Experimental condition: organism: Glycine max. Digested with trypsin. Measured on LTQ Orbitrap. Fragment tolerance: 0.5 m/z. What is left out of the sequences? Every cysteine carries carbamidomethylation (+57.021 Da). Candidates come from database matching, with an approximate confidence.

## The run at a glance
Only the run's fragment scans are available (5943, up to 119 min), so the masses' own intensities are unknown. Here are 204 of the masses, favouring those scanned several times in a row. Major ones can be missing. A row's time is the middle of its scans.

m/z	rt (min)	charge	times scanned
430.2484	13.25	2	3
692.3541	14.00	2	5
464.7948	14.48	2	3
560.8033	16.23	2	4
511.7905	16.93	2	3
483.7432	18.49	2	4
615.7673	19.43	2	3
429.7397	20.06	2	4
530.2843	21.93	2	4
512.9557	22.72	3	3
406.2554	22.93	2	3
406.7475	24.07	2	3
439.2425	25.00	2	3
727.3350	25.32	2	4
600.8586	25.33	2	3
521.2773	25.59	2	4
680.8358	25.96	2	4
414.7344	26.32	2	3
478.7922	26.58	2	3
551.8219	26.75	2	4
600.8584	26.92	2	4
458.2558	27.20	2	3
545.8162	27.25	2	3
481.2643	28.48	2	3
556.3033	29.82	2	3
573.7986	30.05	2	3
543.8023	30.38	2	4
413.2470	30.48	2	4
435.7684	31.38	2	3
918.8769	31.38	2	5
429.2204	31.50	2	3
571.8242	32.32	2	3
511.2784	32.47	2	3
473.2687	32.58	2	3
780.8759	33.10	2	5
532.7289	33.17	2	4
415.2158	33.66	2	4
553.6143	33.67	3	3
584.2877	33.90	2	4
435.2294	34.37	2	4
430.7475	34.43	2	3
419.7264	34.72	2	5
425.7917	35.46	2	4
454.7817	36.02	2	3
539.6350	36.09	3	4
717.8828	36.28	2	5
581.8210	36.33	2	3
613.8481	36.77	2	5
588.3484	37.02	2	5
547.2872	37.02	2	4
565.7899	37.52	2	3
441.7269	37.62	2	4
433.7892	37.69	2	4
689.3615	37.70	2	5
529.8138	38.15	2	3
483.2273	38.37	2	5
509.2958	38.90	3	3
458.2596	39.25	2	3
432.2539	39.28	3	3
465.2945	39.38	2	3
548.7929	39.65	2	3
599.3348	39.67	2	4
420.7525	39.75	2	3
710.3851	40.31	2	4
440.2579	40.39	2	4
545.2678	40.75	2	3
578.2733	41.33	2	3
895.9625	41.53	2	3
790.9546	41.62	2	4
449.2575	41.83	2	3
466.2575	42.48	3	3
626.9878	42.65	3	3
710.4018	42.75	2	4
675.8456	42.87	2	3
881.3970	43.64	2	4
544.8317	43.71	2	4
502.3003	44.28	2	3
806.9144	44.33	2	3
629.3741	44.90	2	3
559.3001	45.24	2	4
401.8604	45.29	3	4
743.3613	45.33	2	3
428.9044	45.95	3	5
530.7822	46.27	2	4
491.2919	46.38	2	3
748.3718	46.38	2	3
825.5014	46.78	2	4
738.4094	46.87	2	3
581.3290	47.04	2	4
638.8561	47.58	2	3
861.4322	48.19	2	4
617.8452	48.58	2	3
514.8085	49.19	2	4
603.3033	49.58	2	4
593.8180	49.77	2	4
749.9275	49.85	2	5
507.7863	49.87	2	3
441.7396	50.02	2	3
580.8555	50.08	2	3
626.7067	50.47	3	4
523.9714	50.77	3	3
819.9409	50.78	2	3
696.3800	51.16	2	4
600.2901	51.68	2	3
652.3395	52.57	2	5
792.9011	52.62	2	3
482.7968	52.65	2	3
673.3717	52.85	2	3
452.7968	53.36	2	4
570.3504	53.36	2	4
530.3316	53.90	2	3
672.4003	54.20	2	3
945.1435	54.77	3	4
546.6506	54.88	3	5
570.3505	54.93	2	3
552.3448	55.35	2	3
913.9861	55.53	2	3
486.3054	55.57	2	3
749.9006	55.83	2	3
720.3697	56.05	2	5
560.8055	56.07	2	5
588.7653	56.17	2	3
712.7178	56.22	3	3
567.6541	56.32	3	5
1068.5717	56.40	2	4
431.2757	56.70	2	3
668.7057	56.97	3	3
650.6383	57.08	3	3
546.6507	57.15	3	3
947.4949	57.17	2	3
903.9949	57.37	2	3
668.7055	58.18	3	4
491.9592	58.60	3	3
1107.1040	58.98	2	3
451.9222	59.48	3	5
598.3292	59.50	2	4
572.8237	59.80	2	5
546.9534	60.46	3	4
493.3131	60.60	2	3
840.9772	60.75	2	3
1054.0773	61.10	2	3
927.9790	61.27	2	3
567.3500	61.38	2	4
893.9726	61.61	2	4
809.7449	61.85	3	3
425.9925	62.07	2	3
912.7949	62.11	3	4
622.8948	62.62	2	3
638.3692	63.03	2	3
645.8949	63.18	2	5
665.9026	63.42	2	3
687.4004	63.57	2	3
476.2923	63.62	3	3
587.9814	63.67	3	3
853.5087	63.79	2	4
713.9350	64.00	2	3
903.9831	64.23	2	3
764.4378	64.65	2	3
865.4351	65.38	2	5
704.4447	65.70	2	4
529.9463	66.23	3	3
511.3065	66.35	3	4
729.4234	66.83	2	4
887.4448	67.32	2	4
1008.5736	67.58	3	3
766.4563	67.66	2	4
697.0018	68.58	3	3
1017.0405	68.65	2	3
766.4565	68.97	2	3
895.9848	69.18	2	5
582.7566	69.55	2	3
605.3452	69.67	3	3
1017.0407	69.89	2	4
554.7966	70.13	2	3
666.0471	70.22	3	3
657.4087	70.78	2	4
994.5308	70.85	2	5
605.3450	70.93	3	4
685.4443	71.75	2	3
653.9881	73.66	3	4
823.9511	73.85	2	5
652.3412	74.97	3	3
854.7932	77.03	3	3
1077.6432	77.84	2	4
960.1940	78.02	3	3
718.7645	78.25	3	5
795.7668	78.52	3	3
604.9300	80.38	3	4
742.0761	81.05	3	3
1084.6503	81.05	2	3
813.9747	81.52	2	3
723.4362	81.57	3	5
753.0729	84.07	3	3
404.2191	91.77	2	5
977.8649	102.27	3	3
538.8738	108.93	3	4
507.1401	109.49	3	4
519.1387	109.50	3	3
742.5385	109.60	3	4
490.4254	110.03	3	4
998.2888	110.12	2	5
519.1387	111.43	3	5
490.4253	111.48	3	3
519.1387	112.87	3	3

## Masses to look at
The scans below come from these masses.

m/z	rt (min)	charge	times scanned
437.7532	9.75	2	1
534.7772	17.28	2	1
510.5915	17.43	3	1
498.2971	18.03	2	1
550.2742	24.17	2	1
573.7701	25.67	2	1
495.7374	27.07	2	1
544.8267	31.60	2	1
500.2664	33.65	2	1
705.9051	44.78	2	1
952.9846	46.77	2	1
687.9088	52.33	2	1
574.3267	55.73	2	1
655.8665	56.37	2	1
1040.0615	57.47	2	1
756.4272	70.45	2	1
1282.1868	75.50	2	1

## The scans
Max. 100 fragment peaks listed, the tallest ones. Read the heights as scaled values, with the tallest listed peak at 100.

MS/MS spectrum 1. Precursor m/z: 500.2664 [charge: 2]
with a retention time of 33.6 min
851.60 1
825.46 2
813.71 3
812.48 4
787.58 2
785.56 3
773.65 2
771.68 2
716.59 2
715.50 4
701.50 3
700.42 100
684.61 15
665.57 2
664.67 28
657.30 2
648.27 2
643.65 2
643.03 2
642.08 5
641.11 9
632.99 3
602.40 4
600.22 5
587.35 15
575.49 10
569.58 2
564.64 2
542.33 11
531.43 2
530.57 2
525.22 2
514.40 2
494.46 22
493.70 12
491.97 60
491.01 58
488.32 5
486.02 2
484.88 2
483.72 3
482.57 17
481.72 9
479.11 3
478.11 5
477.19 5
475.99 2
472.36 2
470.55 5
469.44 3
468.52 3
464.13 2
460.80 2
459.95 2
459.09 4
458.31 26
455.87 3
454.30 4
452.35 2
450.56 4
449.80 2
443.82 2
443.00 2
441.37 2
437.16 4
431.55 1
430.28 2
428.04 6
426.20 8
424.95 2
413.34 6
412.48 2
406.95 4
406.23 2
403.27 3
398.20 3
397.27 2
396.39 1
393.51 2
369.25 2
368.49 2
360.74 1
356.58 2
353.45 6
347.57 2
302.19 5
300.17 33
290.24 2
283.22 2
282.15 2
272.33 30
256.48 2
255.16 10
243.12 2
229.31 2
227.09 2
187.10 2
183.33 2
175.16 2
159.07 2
Proposed peptide: WILEPADR, 99%
Fragment assignments: [(700.42, "y6"), (491.01, "precursor-H2O++"), (300.17, "b2"), (272.33, "a2"), (458.31, "y4"), (587.35, "y5"), (542.33, "b4"), (413.34, "b3"), (701.50, "y6 isotope"), (282.15, "b2-H2O")]

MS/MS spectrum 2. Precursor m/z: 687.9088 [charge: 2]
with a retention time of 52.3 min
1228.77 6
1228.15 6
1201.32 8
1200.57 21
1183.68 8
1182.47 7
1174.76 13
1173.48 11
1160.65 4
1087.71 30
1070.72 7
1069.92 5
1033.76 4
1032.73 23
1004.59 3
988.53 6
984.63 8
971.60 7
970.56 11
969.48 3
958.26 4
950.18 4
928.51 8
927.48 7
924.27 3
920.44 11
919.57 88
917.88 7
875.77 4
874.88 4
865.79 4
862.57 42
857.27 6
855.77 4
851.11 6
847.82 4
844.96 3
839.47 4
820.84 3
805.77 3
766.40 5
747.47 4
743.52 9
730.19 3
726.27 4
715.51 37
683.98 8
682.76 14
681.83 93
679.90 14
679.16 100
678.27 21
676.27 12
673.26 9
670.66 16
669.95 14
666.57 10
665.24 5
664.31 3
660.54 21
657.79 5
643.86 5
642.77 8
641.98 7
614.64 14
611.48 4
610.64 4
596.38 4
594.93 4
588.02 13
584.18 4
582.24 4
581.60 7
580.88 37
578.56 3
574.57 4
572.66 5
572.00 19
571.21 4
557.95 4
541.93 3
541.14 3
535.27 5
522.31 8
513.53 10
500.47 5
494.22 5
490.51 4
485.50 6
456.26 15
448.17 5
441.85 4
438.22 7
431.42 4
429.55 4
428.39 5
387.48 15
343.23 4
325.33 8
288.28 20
Proposed peptide: LTQLGFTNLVLR, 99%
Fragment assignments: [(679.16, "precursor-H2O++"), (919.57, "y8"), (862.57, "y7"), (580.88, "y10++"), (715.51, "y6"), (1087.71, "b10"), (1032.73, "y9"), (660.54, "b6"), (288.28, "y2"), (572.00, "y10-H2O++"), (456.26, "b4"), (387.48, "y3"), (614.64, "y5"), (920.44, "y8 isotope"), (970.56, "b9-H2O"), (513.53, "b5"), (743.52, "b7-H2O"), (1183.68, "b11-NH3"), (325.33, "b3-H2O"), (1070.72, "b10-NH3"), (988.53, "b9"), (428.39, "a4"), (500.47, "y4"), (343.23, "b3"), (1033.76, "y9 isotope")]

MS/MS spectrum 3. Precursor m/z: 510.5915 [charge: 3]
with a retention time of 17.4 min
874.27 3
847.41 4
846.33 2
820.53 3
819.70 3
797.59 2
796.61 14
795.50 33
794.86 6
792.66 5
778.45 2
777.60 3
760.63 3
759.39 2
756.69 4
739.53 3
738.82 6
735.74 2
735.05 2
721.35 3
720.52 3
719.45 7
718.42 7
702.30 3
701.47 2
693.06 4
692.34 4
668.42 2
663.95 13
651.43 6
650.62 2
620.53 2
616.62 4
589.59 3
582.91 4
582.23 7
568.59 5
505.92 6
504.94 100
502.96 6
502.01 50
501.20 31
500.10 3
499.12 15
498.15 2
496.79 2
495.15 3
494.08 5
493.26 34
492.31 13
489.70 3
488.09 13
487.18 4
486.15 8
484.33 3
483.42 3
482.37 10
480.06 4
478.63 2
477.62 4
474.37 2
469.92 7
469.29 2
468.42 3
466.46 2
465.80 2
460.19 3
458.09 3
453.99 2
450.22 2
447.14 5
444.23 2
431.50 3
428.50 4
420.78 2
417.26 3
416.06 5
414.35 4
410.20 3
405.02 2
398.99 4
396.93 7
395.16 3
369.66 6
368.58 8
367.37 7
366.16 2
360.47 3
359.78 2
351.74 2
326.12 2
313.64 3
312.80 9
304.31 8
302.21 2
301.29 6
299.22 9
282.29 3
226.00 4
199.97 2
Proposed peptide: AARPNPQGSFHYGK, 99%
Fragment assignments: [(504.94, "precursor-H2O+++"), (502.01, "y9-H2O++"), (795.50, "y7"), (796.61, "y7 isotope"), (663.95, "b12++"), (492.31, "b5-H2O"), (482.37, "a5"), (299.22, "b3"), (368.58, "b7++"), (367.37, "y3"), (651.43, "y5")]

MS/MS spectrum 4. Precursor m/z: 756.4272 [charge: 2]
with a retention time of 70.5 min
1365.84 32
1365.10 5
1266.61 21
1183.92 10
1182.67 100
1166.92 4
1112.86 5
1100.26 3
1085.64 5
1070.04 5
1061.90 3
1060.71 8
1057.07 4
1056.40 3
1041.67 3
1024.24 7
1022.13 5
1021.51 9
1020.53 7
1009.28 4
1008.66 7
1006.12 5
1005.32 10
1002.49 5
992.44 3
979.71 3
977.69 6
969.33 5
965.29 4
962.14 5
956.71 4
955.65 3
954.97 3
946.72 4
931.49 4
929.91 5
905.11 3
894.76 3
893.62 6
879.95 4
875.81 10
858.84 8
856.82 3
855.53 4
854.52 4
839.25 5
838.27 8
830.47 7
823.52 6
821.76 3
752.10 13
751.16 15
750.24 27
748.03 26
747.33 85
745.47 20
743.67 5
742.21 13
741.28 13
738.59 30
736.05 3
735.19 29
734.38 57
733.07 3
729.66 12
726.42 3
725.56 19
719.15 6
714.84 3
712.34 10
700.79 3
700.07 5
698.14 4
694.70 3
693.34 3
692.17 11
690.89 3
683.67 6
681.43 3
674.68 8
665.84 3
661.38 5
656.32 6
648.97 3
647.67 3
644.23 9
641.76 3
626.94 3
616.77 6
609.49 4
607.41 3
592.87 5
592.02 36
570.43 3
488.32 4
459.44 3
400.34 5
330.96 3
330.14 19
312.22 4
Proposed peptide: [+42.0106]-STVPGQLIWEIVK, 98%
Fragment assignments: [(1182.67, "y10"), (747.33, "precursor-H2O++"), (592.02, "y10++"), (1365.84, "b12"), (1266.61, "b11"), (330.14, "b3"), (725.56, "b7"), (692.17, "y12++"), (656.32, "y5-H2O"), (1085.64, "y9"), (488.32, "y4"), (312.22, "b3-H2O"), (726.42, "b7 isotope")]

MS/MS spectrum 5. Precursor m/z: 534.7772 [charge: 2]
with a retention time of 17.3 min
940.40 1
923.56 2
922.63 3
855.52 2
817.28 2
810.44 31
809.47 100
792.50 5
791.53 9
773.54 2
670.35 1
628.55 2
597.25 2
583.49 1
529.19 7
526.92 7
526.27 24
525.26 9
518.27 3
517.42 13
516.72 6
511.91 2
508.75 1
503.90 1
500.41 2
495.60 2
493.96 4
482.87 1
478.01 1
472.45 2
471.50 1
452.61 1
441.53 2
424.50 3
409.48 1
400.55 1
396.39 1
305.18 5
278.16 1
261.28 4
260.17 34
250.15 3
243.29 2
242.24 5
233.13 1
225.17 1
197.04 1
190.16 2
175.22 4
Proposed peptide: NYYRPDLK, 99%
Fragment assignments: [(809.47, "b6"), (260.17, "y2 or b2-H2O"), (810.44, "b6 isotope"), (791.53, "y6"), (242.24, "y2-H2O"), (250.15, "a2"), (922.63, "b7"), (597.25, "b4"), (923.56, "b7 isotope")]

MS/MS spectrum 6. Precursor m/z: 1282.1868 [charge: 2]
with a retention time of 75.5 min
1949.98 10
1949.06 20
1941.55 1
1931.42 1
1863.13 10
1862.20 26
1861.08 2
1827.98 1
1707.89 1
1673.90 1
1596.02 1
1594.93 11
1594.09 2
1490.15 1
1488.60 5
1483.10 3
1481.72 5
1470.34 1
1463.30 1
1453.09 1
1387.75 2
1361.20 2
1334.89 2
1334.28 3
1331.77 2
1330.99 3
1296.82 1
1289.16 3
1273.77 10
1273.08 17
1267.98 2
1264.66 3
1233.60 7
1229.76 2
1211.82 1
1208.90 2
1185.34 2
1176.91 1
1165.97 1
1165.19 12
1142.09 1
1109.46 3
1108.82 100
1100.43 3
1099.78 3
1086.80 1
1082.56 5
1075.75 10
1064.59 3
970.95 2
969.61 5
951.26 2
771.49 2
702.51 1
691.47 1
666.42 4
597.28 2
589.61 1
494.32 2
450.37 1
Proposed peptide: FSIPGISPGIIFTGTPLEIEFAEK, 99%
Fragment assignments: [(1108.82, "y21++"), (1862.20, "y17"), (1949.06, "y18"), (1273.08, "precursor-H2O++"), (1165.19, "y22++"), (1594.93, "y14"), (1949.98, "y18 isotope"), (1075.75, "y9"), (1863.13, "y17 isotope"), (1233.60, "y11"), (969.61, "b10"), (1082.56, "b11"), (1481.72, "y13"), (1488.60, "b15"), (1099.78, "y21-H2O++"), (1064.59, "b11-H2O"), (1330.99, "b13"), (494.32, "y4"), (1334.89, "y12"), (597.28, "b6-H2O"), (771.49, "a8"), (1229.76, "b12"), (1387.75, "b14"), (1596.02, "y14 isotope"), (1827.98, "b18")]

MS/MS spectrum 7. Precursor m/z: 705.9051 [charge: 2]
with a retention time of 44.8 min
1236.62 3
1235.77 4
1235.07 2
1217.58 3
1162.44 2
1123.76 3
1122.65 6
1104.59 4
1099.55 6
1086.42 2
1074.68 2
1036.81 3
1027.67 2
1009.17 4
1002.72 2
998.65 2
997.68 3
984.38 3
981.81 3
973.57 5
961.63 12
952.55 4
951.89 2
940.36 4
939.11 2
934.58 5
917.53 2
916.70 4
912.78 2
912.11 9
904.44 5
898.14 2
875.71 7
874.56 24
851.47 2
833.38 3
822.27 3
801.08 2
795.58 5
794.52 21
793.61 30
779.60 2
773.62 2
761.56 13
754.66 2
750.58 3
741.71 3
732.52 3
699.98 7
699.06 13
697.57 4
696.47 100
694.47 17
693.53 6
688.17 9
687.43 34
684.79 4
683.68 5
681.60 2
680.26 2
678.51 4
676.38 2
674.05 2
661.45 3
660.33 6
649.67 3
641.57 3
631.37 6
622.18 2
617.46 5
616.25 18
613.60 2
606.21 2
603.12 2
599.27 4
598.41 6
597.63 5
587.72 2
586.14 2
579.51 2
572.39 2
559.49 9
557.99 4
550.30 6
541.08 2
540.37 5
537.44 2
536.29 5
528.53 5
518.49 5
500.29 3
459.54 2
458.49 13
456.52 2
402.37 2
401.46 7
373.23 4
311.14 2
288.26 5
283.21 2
Proposed peptide: FTSTVLTTTGILR with an M+1 precursor, 99%
Fragment assignments: [(696.47, "precursor-H2O++"), (874.56, "y8"), (761.56, "y7"), (458.49, "y4"), (559.49, "y5"), (875.71, "y8 isotope"), (401.46, "y3"), (631.37, "b6-H2O"), (1122.65, "b11"), (518.49, "b5-H2O"), (536.29, "b5"), (288.26, "y2"), (934.58, "b9-H2O"), (1104.59, "b11-H2O"), (1235.77, "b12"), (952.55, "b9"), (1123.76, "b11 isotope"), (750.58, "b7"), (1236.62, "b12 isotope"), (732.52, "b7-H2O"), (459.54, "y4 isotope"), (851.47, "b8"), (402.37, "y3 isotope")]

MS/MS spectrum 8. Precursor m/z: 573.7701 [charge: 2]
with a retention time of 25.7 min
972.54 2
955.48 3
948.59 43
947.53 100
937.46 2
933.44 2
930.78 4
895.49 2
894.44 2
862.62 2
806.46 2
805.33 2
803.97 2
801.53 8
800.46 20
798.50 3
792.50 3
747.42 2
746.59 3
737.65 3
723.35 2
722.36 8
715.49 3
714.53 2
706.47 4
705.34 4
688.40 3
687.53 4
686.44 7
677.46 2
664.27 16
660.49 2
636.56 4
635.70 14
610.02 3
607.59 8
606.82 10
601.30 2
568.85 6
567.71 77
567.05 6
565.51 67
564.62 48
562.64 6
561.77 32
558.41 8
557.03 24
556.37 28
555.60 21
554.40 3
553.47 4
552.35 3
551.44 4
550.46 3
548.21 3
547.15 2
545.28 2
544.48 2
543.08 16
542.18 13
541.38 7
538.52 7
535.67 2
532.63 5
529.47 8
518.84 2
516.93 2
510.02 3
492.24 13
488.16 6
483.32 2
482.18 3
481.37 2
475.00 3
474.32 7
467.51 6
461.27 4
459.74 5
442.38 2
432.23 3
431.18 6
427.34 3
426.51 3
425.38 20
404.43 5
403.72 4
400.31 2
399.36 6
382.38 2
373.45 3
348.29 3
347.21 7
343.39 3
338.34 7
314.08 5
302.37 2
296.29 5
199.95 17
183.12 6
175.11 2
Proposed peptide: AQFNNFSYR, 99%
Fragment assignments: [(947.53, "y7"), (564.62, "precursor-H2O++"), (948.59, "y7 isotope"), (425.38, "y3"), (800.46, "y6"), (722.36, "b6"), (801.53, "y6 isotope"), (686.44, "y5"), (338.34, "y2"), (347.21, "b3"), (183.12, "b2-NH3"), (705.34, "b6-NH3"), (687.53, "y5 isotope"), (461.27, "b4"), (955.48, "b8-NH3"), (426.51, "y3 isotope"), (792.50, "b7-NH3"), (175.11, "y1"), (972.54, "b8"), (723.35, "b6 isotope")]

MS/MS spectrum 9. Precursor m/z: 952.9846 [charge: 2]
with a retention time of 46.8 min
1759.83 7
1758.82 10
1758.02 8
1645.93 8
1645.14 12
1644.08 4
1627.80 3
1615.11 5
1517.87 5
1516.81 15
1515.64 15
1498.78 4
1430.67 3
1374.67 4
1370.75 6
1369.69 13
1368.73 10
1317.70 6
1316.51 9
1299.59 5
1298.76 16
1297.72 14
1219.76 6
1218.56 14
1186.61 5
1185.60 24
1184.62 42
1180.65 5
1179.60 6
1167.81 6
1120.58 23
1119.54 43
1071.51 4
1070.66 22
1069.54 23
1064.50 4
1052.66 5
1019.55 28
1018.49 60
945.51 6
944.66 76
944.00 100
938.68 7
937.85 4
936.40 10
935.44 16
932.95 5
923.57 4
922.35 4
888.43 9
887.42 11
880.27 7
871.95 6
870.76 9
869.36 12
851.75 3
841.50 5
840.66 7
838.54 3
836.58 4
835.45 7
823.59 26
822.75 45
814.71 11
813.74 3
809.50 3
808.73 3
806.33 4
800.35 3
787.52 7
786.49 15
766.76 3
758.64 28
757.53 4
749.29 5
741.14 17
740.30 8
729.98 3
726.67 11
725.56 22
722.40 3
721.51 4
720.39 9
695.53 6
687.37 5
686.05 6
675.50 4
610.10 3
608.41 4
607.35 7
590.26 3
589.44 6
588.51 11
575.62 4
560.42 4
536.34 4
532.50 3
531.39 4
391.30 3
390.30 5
Proposed peptide: YPEPSLVTPPEFASVGSK, 95%
Fragment assignments: [(944.00, "precursor-H2O++"), (1018.49, "y10"), (822.75, "y16++"), (1119.54, "y11"), (758.64, "y15++"), (1019.55, "y10 isotope"), (1120.58, "y11 isotope"), (1515.64, "b14 or y15"), (786.49, "b7"), (1218.56, "y12"), (869.36, "b8-H2O"), (887.42, "b8"), (1758.82, "b17"), (787.52, "b7 isotope"), (1759.83, "b17 isotope"), (695.53, "y7"), (1219.76, "y12 isotope"), (687.37, "b6"), (560.42, "y11++"), (806.33, "y8-H2O"), (1627.80, "y16-NH3")]

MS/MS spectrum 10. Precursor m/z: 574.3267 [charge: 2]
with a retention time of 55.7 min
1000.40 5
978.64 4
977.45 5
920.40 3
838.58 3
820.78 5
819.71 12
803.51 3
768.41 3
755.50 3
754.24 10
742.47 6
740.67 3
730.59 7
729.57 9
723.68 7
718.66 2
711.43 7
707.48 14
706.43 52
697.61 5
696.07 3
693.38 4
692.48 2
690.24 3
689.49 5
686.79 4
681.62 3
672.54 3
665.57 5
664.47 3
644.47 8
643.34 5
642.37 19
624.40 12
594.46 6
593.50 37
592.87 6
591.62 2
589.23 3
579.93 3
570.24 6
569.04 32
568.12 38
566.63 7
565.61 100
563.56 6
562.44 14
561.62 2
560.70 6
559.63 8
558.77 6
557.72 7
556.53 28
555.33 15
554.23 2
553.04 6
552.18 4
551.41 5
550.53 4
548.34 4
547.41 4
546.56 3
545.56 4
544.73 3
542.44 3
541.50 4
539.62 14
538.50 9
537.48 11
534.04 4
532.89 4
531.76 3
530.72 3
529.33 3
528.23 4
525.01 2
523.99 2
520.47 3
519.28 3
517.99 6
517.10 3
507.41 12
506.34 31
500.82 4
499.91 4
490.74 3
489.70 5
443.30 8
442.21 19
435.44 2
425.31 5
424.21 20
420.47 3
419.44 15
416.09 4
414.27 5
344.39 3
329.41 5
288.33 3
Proposed peptide: GIGTIISSPFR, 99%
Fragment assignments: [(565.61, "precursor-H2O++"), (706.43, "y6"), (593.50, "y5"), (506.34, "y4"), (424.21, "b5-H2O"), (642.37, "b7"), (442.21, "b5"), (555.33, "b6"), (419.44, "y3"), (707.48, "y6 isotope"), (819.71, "y7"), (507.41, "y4 isotope"), (624.40, "b7-H2O"), (537.48, "b6-H2O"), (729.57, "b8"), (711.43, "b8-H2O"), (594.46, "y5 isotope"), (425.31, "b5-H2O isotope"), (643.34, "b7 isotope"), (820.78, "y7 isotope"), (420.47, "y3 isotope")]

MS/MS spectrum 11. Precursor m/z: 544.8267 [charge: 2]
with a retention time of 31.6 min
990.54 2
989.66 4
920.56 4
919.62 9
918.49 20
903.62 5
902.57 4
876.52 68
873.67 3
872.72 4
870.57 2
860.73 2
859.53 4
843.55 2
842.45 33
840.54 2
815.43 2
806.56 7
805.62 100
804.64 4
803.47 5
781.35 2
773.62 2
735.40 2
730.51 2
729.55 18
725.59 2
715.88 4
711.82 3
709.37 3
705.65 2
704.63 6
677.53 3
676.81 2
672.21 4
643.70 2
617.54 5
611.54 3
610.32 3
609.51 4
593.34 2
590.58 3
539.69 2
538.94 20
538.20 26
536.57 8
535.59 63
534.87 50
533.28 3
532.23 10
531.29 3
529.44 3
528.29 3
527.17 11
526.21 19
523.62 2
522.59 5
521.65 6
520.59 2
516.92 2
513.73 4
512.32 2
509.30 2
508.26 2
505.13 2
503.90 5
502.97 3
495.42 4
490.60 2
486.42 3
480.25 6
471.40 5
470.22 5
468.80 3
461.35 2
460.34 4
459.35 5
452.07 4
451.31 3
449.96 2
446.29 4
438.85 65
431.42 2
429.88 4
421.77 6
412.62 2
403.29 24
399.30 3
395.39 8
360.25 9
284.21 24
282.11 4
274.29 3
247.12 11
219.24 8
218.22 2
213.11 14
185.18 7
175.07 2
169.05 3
Proposed peptide: LVAPVYTAVR, 95%
Fragment assignments: [(805.62, "y7"), (876.52, "y8"), (438.85, "y8++"), (535.59, "precursor-H2O++"), (403.29, "y7++"), (284.21, "b3"), (213.11, "b2"), (185.18, "a2"), (806.56, "y7 isotope"), (480.25, "b5"), (859.53, "y8-NH3"), (446.29, "y4"), (274.29, "y2"), (860.73, "y8-NH3 isotope"), (175.07, "y1"), (815.43, "b8")]

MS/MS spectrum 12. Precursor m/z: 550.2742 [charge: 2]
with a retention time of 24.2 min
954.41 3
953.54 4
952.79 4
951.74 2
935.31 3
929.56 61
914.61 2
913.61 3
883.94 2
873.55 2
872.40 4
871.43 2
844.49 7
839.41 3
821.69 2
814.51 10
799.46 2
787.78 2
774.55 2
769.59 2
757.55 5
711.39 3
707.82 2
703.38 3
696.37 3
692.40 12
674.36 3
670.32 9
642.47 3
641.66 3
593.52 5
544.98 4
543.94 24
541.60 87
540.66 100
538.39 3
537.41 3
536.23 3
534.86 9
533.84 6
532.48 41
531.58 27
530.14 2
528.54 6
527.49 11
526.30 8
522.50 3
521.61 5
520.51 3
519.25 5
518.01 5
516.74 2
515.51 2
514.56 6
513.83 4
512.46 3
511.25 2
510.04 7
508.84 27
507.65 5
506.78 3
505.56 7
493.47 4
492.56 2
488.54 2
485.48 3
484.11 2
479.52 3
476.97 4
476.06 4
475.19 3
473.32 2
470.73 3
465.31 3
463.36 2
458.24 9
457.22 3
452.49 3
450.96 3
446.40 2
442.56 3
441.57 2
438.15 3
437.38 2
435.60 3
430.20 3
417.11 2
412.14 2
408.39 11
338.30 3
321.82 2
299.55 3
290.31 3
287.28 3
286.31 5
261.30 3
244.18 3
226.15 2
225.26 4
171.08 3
Proposed peptide: AVDGSYVFNK, 99%
Fragment assignments: [(929.56, "y8"), (692.40, "b7"), (408.39, "y3"), (814.51, "y7"), (670.32, "y5"), (286.31, "b3"), (757.55, "y6"), (261.30, "y2"), (839.41, "b8"), (430.20, "b5")]

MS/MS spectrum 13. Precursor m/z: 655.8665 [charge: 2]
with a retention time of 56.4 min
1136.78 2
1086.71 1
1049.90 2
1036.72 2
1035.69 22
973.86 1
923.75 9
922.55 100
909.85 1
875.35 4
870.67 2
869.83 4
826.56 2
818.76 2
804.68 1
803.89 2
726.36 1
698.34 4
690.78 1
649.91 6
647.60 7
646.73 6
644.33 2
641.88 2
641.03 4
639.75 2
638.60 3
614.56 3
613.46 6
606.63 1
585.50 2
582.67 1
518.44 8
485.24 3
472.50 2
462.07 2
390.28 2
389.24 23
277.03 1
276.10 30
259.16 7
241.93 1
Proposed peptide: FQIPVIQFYR, 99%
Fragment assignments: [(922.55, "y7"), (276.10, "b2"), (389.24, "b3"), (1035.69, "y8"), (518.44, "y8++"), (259.16, "b2-NH3"), (613.46, "y4"), (698.34, "b6"), (485.24, "y3"), (614.56, "y4 isotope"), (1036.72, "y8 isotope"), (585.50, "b5"), (390.28, "b3 isotope")]

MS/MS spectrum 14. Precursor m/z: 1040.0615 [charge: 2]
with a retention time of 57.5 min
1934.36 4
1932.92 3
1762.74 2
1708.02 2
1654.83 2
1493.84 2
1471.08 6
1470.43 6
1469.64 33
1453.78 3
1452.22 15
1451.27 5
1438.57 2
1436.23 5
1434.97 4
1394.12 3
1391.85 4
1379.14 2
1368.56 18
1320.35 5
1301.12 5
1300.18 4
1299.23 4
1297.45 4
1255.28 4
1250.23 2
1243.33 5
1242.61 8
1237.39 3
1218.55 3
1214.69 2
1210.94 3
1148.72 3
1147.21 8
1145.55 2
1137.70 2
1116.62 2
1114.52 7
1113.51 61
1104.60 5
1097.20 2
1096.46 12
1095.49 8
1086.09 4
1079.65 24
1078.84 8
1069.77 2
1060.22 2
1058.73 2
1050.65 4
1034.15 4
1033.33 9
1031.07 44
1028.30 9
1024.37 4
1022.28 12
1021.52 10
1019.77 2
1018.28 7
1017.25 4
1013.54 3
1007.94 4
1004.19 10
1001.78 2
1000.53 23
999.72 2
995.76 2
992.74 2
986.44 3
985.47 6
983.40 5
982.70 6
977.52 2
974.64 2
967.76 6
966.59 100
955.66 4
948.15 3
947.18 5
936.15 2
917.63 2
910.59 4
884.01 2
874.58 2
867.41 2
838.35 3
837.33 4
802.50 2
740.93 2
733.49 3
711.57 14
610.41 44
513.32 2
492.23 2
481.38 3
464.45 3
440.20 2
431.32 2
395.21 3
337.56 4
Proposed peptide: IFFVNDTYLPSATPGPLVK, 99%
Fragment assignments: [(966.59, "y10"), (1113.51, "b9"), (610.41, "y6"), (1031.07, "precursor-H2O++"), (1469.64, "b13"), (1079.65, "y11"), (1000.53, "b8"), (1368.56, "b12"), (711.57, "y7"), (1096.46, "b9-NH3"), (1095.49, "b9-H2O"), (1242.61, "y12"), (1114.52, "b9 isotope"), (967.76, "y10 isotope"), (837.33, "b7"), (1932.92, "b18"), (513.32, "y5"), (1654.83, "y16-NH3")]

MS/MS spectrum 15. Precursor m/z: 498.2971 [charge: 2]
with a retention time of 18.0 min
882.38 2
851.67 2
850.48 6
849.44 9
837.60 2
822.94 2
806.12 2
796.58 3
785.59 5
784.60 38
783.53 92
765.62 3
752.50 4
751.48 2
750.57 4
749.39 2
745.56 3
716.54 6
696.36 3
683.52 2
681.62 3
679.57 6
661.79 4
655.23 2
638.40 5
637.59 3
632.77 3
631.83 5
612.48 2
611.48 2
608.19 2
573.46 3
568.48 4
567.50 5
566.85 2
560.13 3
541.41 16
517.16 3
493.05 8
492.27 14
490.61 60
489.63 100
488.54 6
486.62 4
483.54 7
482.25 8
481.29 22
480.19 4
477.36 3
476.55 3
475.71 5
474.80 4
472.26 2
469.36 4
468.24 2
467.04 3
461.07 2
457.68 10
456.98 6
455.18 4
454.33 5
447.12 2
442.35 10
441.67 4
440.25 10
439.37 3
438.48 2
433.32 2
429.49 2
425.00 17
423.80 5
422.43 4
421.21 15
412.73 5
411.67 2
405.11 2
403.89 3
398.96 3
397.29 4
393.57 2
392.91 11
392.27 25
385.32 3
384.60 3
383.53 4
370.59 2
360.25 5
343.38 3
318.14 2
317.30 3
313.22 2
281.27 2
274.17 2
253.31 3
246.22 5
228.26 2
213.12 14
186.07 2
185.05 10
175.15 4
Proposed peptide: LVSEIHAVK, 99%
Fragment assignments: [(489.63, "precursor-H2O++"), (783.53, "y7"), (784.60, "y7 isotope"), (392.27, "y7++"), (213.12, "b2"), (185.05, "a2"), (849.44, "b8"), (454.33, "y4"), (246.22, "y2"), (750.57, "b7"), (696.36, "y6"), (317.30, "y3"), (751.48, "b7 isotope")]

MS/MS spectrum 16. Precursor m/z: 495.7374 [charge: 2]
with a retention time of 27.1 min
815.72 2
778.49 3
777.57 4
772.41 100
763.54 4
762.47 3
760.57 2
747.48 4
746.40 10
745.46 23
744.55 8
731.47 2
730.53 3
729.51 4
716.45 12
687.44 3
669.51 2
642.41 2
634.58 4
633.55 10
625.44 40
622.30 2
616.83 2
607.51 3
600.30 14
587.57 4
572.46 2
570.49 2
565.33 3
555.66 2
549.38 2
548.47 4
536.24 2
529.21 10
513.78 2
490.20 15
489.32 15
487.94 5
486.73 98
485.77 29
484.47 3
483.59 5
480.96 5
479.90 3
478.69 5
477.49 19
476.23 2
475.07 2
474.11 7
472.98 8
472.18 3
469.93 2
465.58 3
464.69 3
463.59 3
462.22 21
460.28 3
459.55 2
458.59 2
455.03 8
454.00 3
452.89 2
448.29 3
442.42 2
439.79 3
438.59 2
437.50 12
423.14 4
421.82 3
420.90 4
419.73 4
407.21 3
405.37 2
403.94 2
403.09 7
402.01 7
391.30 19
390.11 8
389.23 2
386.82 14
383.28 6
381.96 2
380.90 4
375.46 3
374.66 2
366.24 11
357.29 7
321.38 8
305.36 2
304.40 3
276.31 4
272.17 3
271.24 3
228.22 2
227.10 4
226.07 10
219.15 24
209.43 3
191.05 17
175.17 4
Proposed peptide: AFFYASER, 99%
Fragment assignments: [(772.41, "y6"), (486.73, "precursor-H2O++"), (625.44, "y5"), (219.15, "b2"), (462.22, "y4"), (391.30, "y3"), (191.05, "a2"), (386.82, "y6++"), (600.30, "b5"), (366.24, "b3"), (529.21, "b4"), (175.17, "y1"), (687.44, "b6")]

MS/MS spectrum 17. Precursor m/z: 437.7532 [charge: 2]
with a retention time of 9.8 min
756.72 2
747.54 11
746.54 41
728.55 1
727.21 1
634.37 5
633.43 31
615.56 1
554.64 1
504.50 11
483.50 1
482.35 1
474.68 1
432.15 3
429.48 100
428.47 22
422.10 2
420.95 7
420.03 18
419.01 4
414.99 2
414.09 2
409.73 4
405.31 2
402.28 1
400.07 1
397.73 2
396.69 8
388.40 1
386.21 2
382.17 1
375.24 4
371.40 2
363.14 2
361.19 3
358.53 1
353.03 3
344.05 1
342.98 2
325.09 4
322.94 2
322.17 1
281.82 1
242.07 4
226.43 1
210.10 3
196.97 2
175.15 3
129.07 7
Proposed peptide: KLEETVR, 95%
Fragment assignments: [(746.54, "y6"), (633.43, "y5"), (428.47, "precursor-H2O++"), (747.54, "y6 isotope"), (504.50, "y4"), (634.37, "y5 isotope"), (375.24, "y3"), (175.15, "y1")]

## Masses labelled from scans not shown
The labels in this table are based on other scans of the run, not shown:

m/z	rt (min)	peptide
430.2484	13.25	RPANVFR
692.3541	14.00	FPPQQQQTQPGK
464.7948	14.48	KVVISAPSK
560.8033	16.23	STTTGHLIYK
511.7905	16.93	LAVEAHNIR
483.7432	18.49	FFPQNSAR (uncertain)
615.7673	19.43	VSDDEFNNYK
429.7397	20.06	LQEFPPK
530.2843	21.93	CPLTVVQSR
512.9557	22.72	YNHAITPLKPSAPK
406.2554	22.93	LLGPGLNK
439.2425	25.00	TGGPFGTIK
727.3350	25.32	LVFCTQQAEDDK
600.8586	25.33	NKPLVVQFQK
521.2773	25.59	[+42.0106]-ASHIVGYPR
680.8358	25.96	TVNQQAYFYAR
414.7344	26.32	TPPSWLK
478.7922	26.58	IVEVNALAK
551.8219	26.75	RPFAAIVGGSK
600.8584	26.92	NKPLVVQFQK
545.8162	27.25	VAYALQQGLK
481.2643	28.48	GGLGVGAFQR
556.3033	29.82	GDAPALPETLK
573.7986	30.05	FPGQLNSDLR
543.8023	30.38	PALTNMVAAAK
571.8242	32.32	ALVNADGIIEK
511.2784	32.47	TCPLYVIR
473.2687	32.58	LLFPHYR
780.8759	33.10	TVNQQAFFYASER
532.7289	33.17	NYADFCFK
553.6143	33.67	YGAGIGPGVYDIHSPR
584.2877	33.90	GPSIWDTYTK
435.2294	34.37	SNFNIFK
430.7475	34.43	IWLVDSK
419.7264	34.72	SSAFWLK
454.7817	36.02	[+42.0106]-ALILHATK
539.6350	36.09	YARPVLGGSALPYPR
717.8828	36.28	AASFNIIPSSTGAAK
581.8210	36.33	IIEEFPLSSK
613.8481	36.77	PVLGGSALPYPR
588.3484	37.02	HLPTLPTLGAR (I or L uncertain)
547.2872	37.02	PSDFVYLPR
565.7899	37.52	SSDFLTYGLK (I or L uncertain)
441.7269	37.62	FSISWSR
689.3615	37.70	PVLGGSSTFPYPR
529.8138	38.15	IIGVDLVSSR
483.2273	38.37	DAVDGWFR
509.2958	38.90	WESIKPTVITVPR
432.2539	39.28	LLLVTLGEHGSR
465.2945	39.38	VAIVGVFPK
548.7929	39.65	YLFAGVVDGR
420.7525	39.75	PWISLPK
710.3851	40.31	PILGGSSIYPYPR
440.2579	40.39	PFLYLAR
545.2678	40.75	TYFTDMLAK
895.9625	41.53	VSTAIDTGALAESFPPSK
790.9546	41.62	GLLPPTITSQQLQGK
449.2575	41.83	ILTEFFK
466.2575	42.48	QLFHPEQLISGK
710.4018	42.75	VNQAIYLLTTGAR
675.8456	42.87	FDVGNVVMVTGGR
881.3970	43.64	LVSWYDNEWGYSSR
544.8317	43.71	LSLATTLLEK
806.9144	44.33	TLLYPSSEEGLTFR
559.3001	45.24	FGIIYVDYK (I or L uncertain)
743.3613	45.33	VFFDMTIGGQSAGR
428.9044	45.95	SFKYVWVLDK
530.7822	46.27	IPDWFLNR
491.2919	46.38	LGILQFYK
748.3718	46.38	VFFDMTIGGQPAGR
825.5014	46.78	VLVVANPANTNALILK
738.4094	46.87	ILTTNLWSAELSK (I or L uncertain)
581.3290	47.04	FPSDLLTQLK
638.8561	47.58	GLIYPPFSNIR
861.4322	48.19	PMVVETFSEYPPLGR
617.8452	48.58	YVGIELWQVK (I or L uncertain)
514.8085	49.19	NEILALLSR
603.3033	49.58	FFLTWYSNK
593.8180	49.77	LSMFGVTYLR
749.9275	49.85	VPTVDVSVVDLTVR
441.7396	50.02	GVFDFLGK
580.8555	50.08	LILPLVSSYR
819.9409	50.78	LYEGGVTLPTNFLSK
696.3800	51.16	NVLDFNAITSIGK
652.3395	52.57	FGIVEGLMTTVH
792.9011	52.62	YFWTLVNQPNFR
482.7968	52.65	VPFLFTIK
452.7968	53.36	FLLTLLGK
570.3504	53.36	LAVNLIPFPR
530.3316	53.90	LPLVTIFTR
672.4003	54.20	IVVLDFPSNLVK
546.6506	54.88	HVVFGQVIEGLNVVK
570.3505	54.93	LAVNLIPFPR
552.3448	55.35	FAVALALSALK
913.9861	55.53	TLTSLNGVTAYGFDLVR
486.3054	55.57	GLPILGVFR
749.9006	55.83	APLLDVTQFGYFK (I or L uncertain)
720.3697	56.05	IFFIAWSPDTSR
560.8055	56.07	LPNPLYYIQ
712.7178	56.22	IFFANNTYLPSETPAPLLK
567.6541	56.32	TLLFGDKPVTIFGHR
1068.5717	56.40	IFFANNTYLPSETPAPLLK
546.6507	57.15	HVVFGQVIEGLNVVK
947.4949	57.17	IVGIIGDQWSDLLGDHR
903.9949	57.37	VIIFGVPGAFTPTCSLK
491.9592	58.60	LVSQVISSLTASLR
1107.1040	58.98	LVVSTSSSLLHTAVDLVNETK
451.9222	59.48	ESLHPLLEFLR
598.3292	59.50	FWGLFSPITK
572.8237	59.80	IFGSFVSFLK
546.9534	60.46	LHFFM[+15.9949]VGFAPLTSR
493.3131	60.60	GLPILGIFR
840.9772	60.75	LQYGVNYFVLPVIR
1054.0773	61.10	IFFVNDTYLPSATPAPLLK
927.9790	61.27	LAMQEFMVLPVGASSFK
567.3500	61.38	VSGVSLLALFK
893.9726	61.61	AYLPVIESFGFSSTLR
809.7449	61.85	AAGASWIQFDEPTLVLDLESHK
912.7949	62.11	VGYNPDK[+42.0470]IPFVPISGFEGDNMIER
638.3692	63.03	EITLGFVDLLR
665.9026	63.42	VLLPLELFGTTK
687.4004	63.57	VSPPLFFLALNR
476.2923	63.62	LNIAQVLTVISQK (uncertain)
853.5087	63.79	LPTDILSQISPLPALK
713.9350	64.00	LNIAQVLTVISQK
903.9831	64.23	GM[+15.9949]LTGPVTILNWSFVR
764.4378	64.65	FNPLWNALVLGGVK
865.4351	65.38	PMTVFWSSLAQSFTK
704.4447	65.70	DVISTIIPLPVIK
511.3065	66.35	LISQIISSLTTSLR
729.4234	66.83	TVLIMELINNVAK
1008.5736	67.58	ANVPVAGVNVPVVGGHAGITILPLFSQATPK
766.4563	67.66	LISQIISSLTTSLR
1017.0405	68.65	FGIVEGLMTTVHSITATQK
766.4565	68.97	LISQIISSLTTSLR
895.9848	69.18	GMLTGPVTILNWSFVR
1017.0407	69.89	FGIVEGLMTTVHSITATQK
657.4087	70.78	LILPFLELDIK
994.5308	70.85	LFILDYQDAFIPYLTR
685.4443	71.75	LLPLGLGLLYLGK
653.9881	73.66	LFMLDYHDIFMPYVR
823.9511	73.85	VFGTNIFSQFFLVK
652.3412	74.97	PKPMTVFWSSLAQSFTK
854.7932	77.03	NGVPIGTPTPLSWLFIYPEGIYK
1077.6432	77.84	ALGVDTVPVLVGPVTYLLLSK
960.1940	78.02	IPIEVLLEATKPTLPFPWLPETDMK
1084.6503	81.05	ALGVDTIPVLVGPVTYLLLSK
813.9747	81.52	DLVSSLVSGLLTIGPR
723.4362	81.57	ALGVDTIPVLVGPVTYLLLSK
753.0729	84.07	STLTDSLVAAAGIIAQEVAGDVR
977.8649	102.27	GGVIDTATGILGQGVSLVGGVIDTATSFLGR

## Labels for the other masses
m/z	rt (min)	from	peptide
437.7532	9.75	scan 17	KLEETVR
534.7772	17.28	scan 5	NYYRPDLK
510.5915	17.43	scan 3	AARPNPQGSFHYGK
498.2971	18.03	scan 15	LVSEIHAVK
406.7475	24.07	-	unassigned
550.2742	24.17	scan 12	AVDGSYVFNK
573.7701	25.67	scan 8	AQFNNFSYR
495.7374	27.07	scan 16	AFFYASER
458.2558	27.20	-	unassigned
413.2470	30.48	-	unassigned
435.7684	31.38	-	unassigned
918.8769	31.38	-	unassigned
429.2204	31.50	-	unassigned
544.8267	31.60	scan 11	LVAPVYTAVR
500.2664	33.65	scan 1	WILEPADR
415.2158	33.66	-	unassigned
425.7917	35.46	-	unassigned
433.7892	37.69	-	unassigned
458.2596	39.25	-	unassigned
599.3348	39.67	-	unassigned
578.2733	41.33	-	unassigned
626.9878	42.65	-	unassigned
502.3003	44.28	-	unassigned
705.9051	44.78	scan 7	FTSTVLTTTGILR with an M+1 precursor
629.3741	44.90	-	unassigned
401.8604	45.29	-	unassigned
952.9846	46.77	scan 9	YPEPSLVTPPEFASVGSK
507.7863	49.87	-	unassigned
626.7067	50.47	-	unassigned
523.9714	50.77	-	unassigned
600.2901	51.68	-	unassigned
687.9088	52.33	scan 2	LTQLGFTNLVLR
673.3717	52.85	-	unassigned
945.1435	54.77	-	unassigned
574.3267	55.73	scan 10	GIGTIISSPFR
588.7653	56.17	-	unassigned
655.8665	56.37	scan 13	FQIPVIQFYR
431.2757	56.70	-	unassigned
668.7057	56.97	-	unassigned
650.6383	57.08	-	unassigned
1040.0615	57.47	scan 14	IFFVNDTYLPSATPGPLVK
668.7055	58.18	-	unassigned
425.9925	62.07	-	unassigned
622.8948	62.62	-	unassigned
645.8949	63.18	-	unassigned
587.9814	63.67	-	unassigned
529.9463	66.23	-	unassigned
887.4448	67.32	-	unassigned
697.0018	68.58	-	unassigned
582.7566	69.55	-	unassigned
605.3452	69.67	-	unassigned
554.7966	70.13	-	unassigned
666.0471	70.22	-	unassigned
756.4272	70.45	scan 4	[+42.0106]-STVPGQLIWEIVK
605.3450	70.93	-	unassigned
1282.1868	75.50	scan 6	FSIPGISPGIIFTGTPLEIEFAEK
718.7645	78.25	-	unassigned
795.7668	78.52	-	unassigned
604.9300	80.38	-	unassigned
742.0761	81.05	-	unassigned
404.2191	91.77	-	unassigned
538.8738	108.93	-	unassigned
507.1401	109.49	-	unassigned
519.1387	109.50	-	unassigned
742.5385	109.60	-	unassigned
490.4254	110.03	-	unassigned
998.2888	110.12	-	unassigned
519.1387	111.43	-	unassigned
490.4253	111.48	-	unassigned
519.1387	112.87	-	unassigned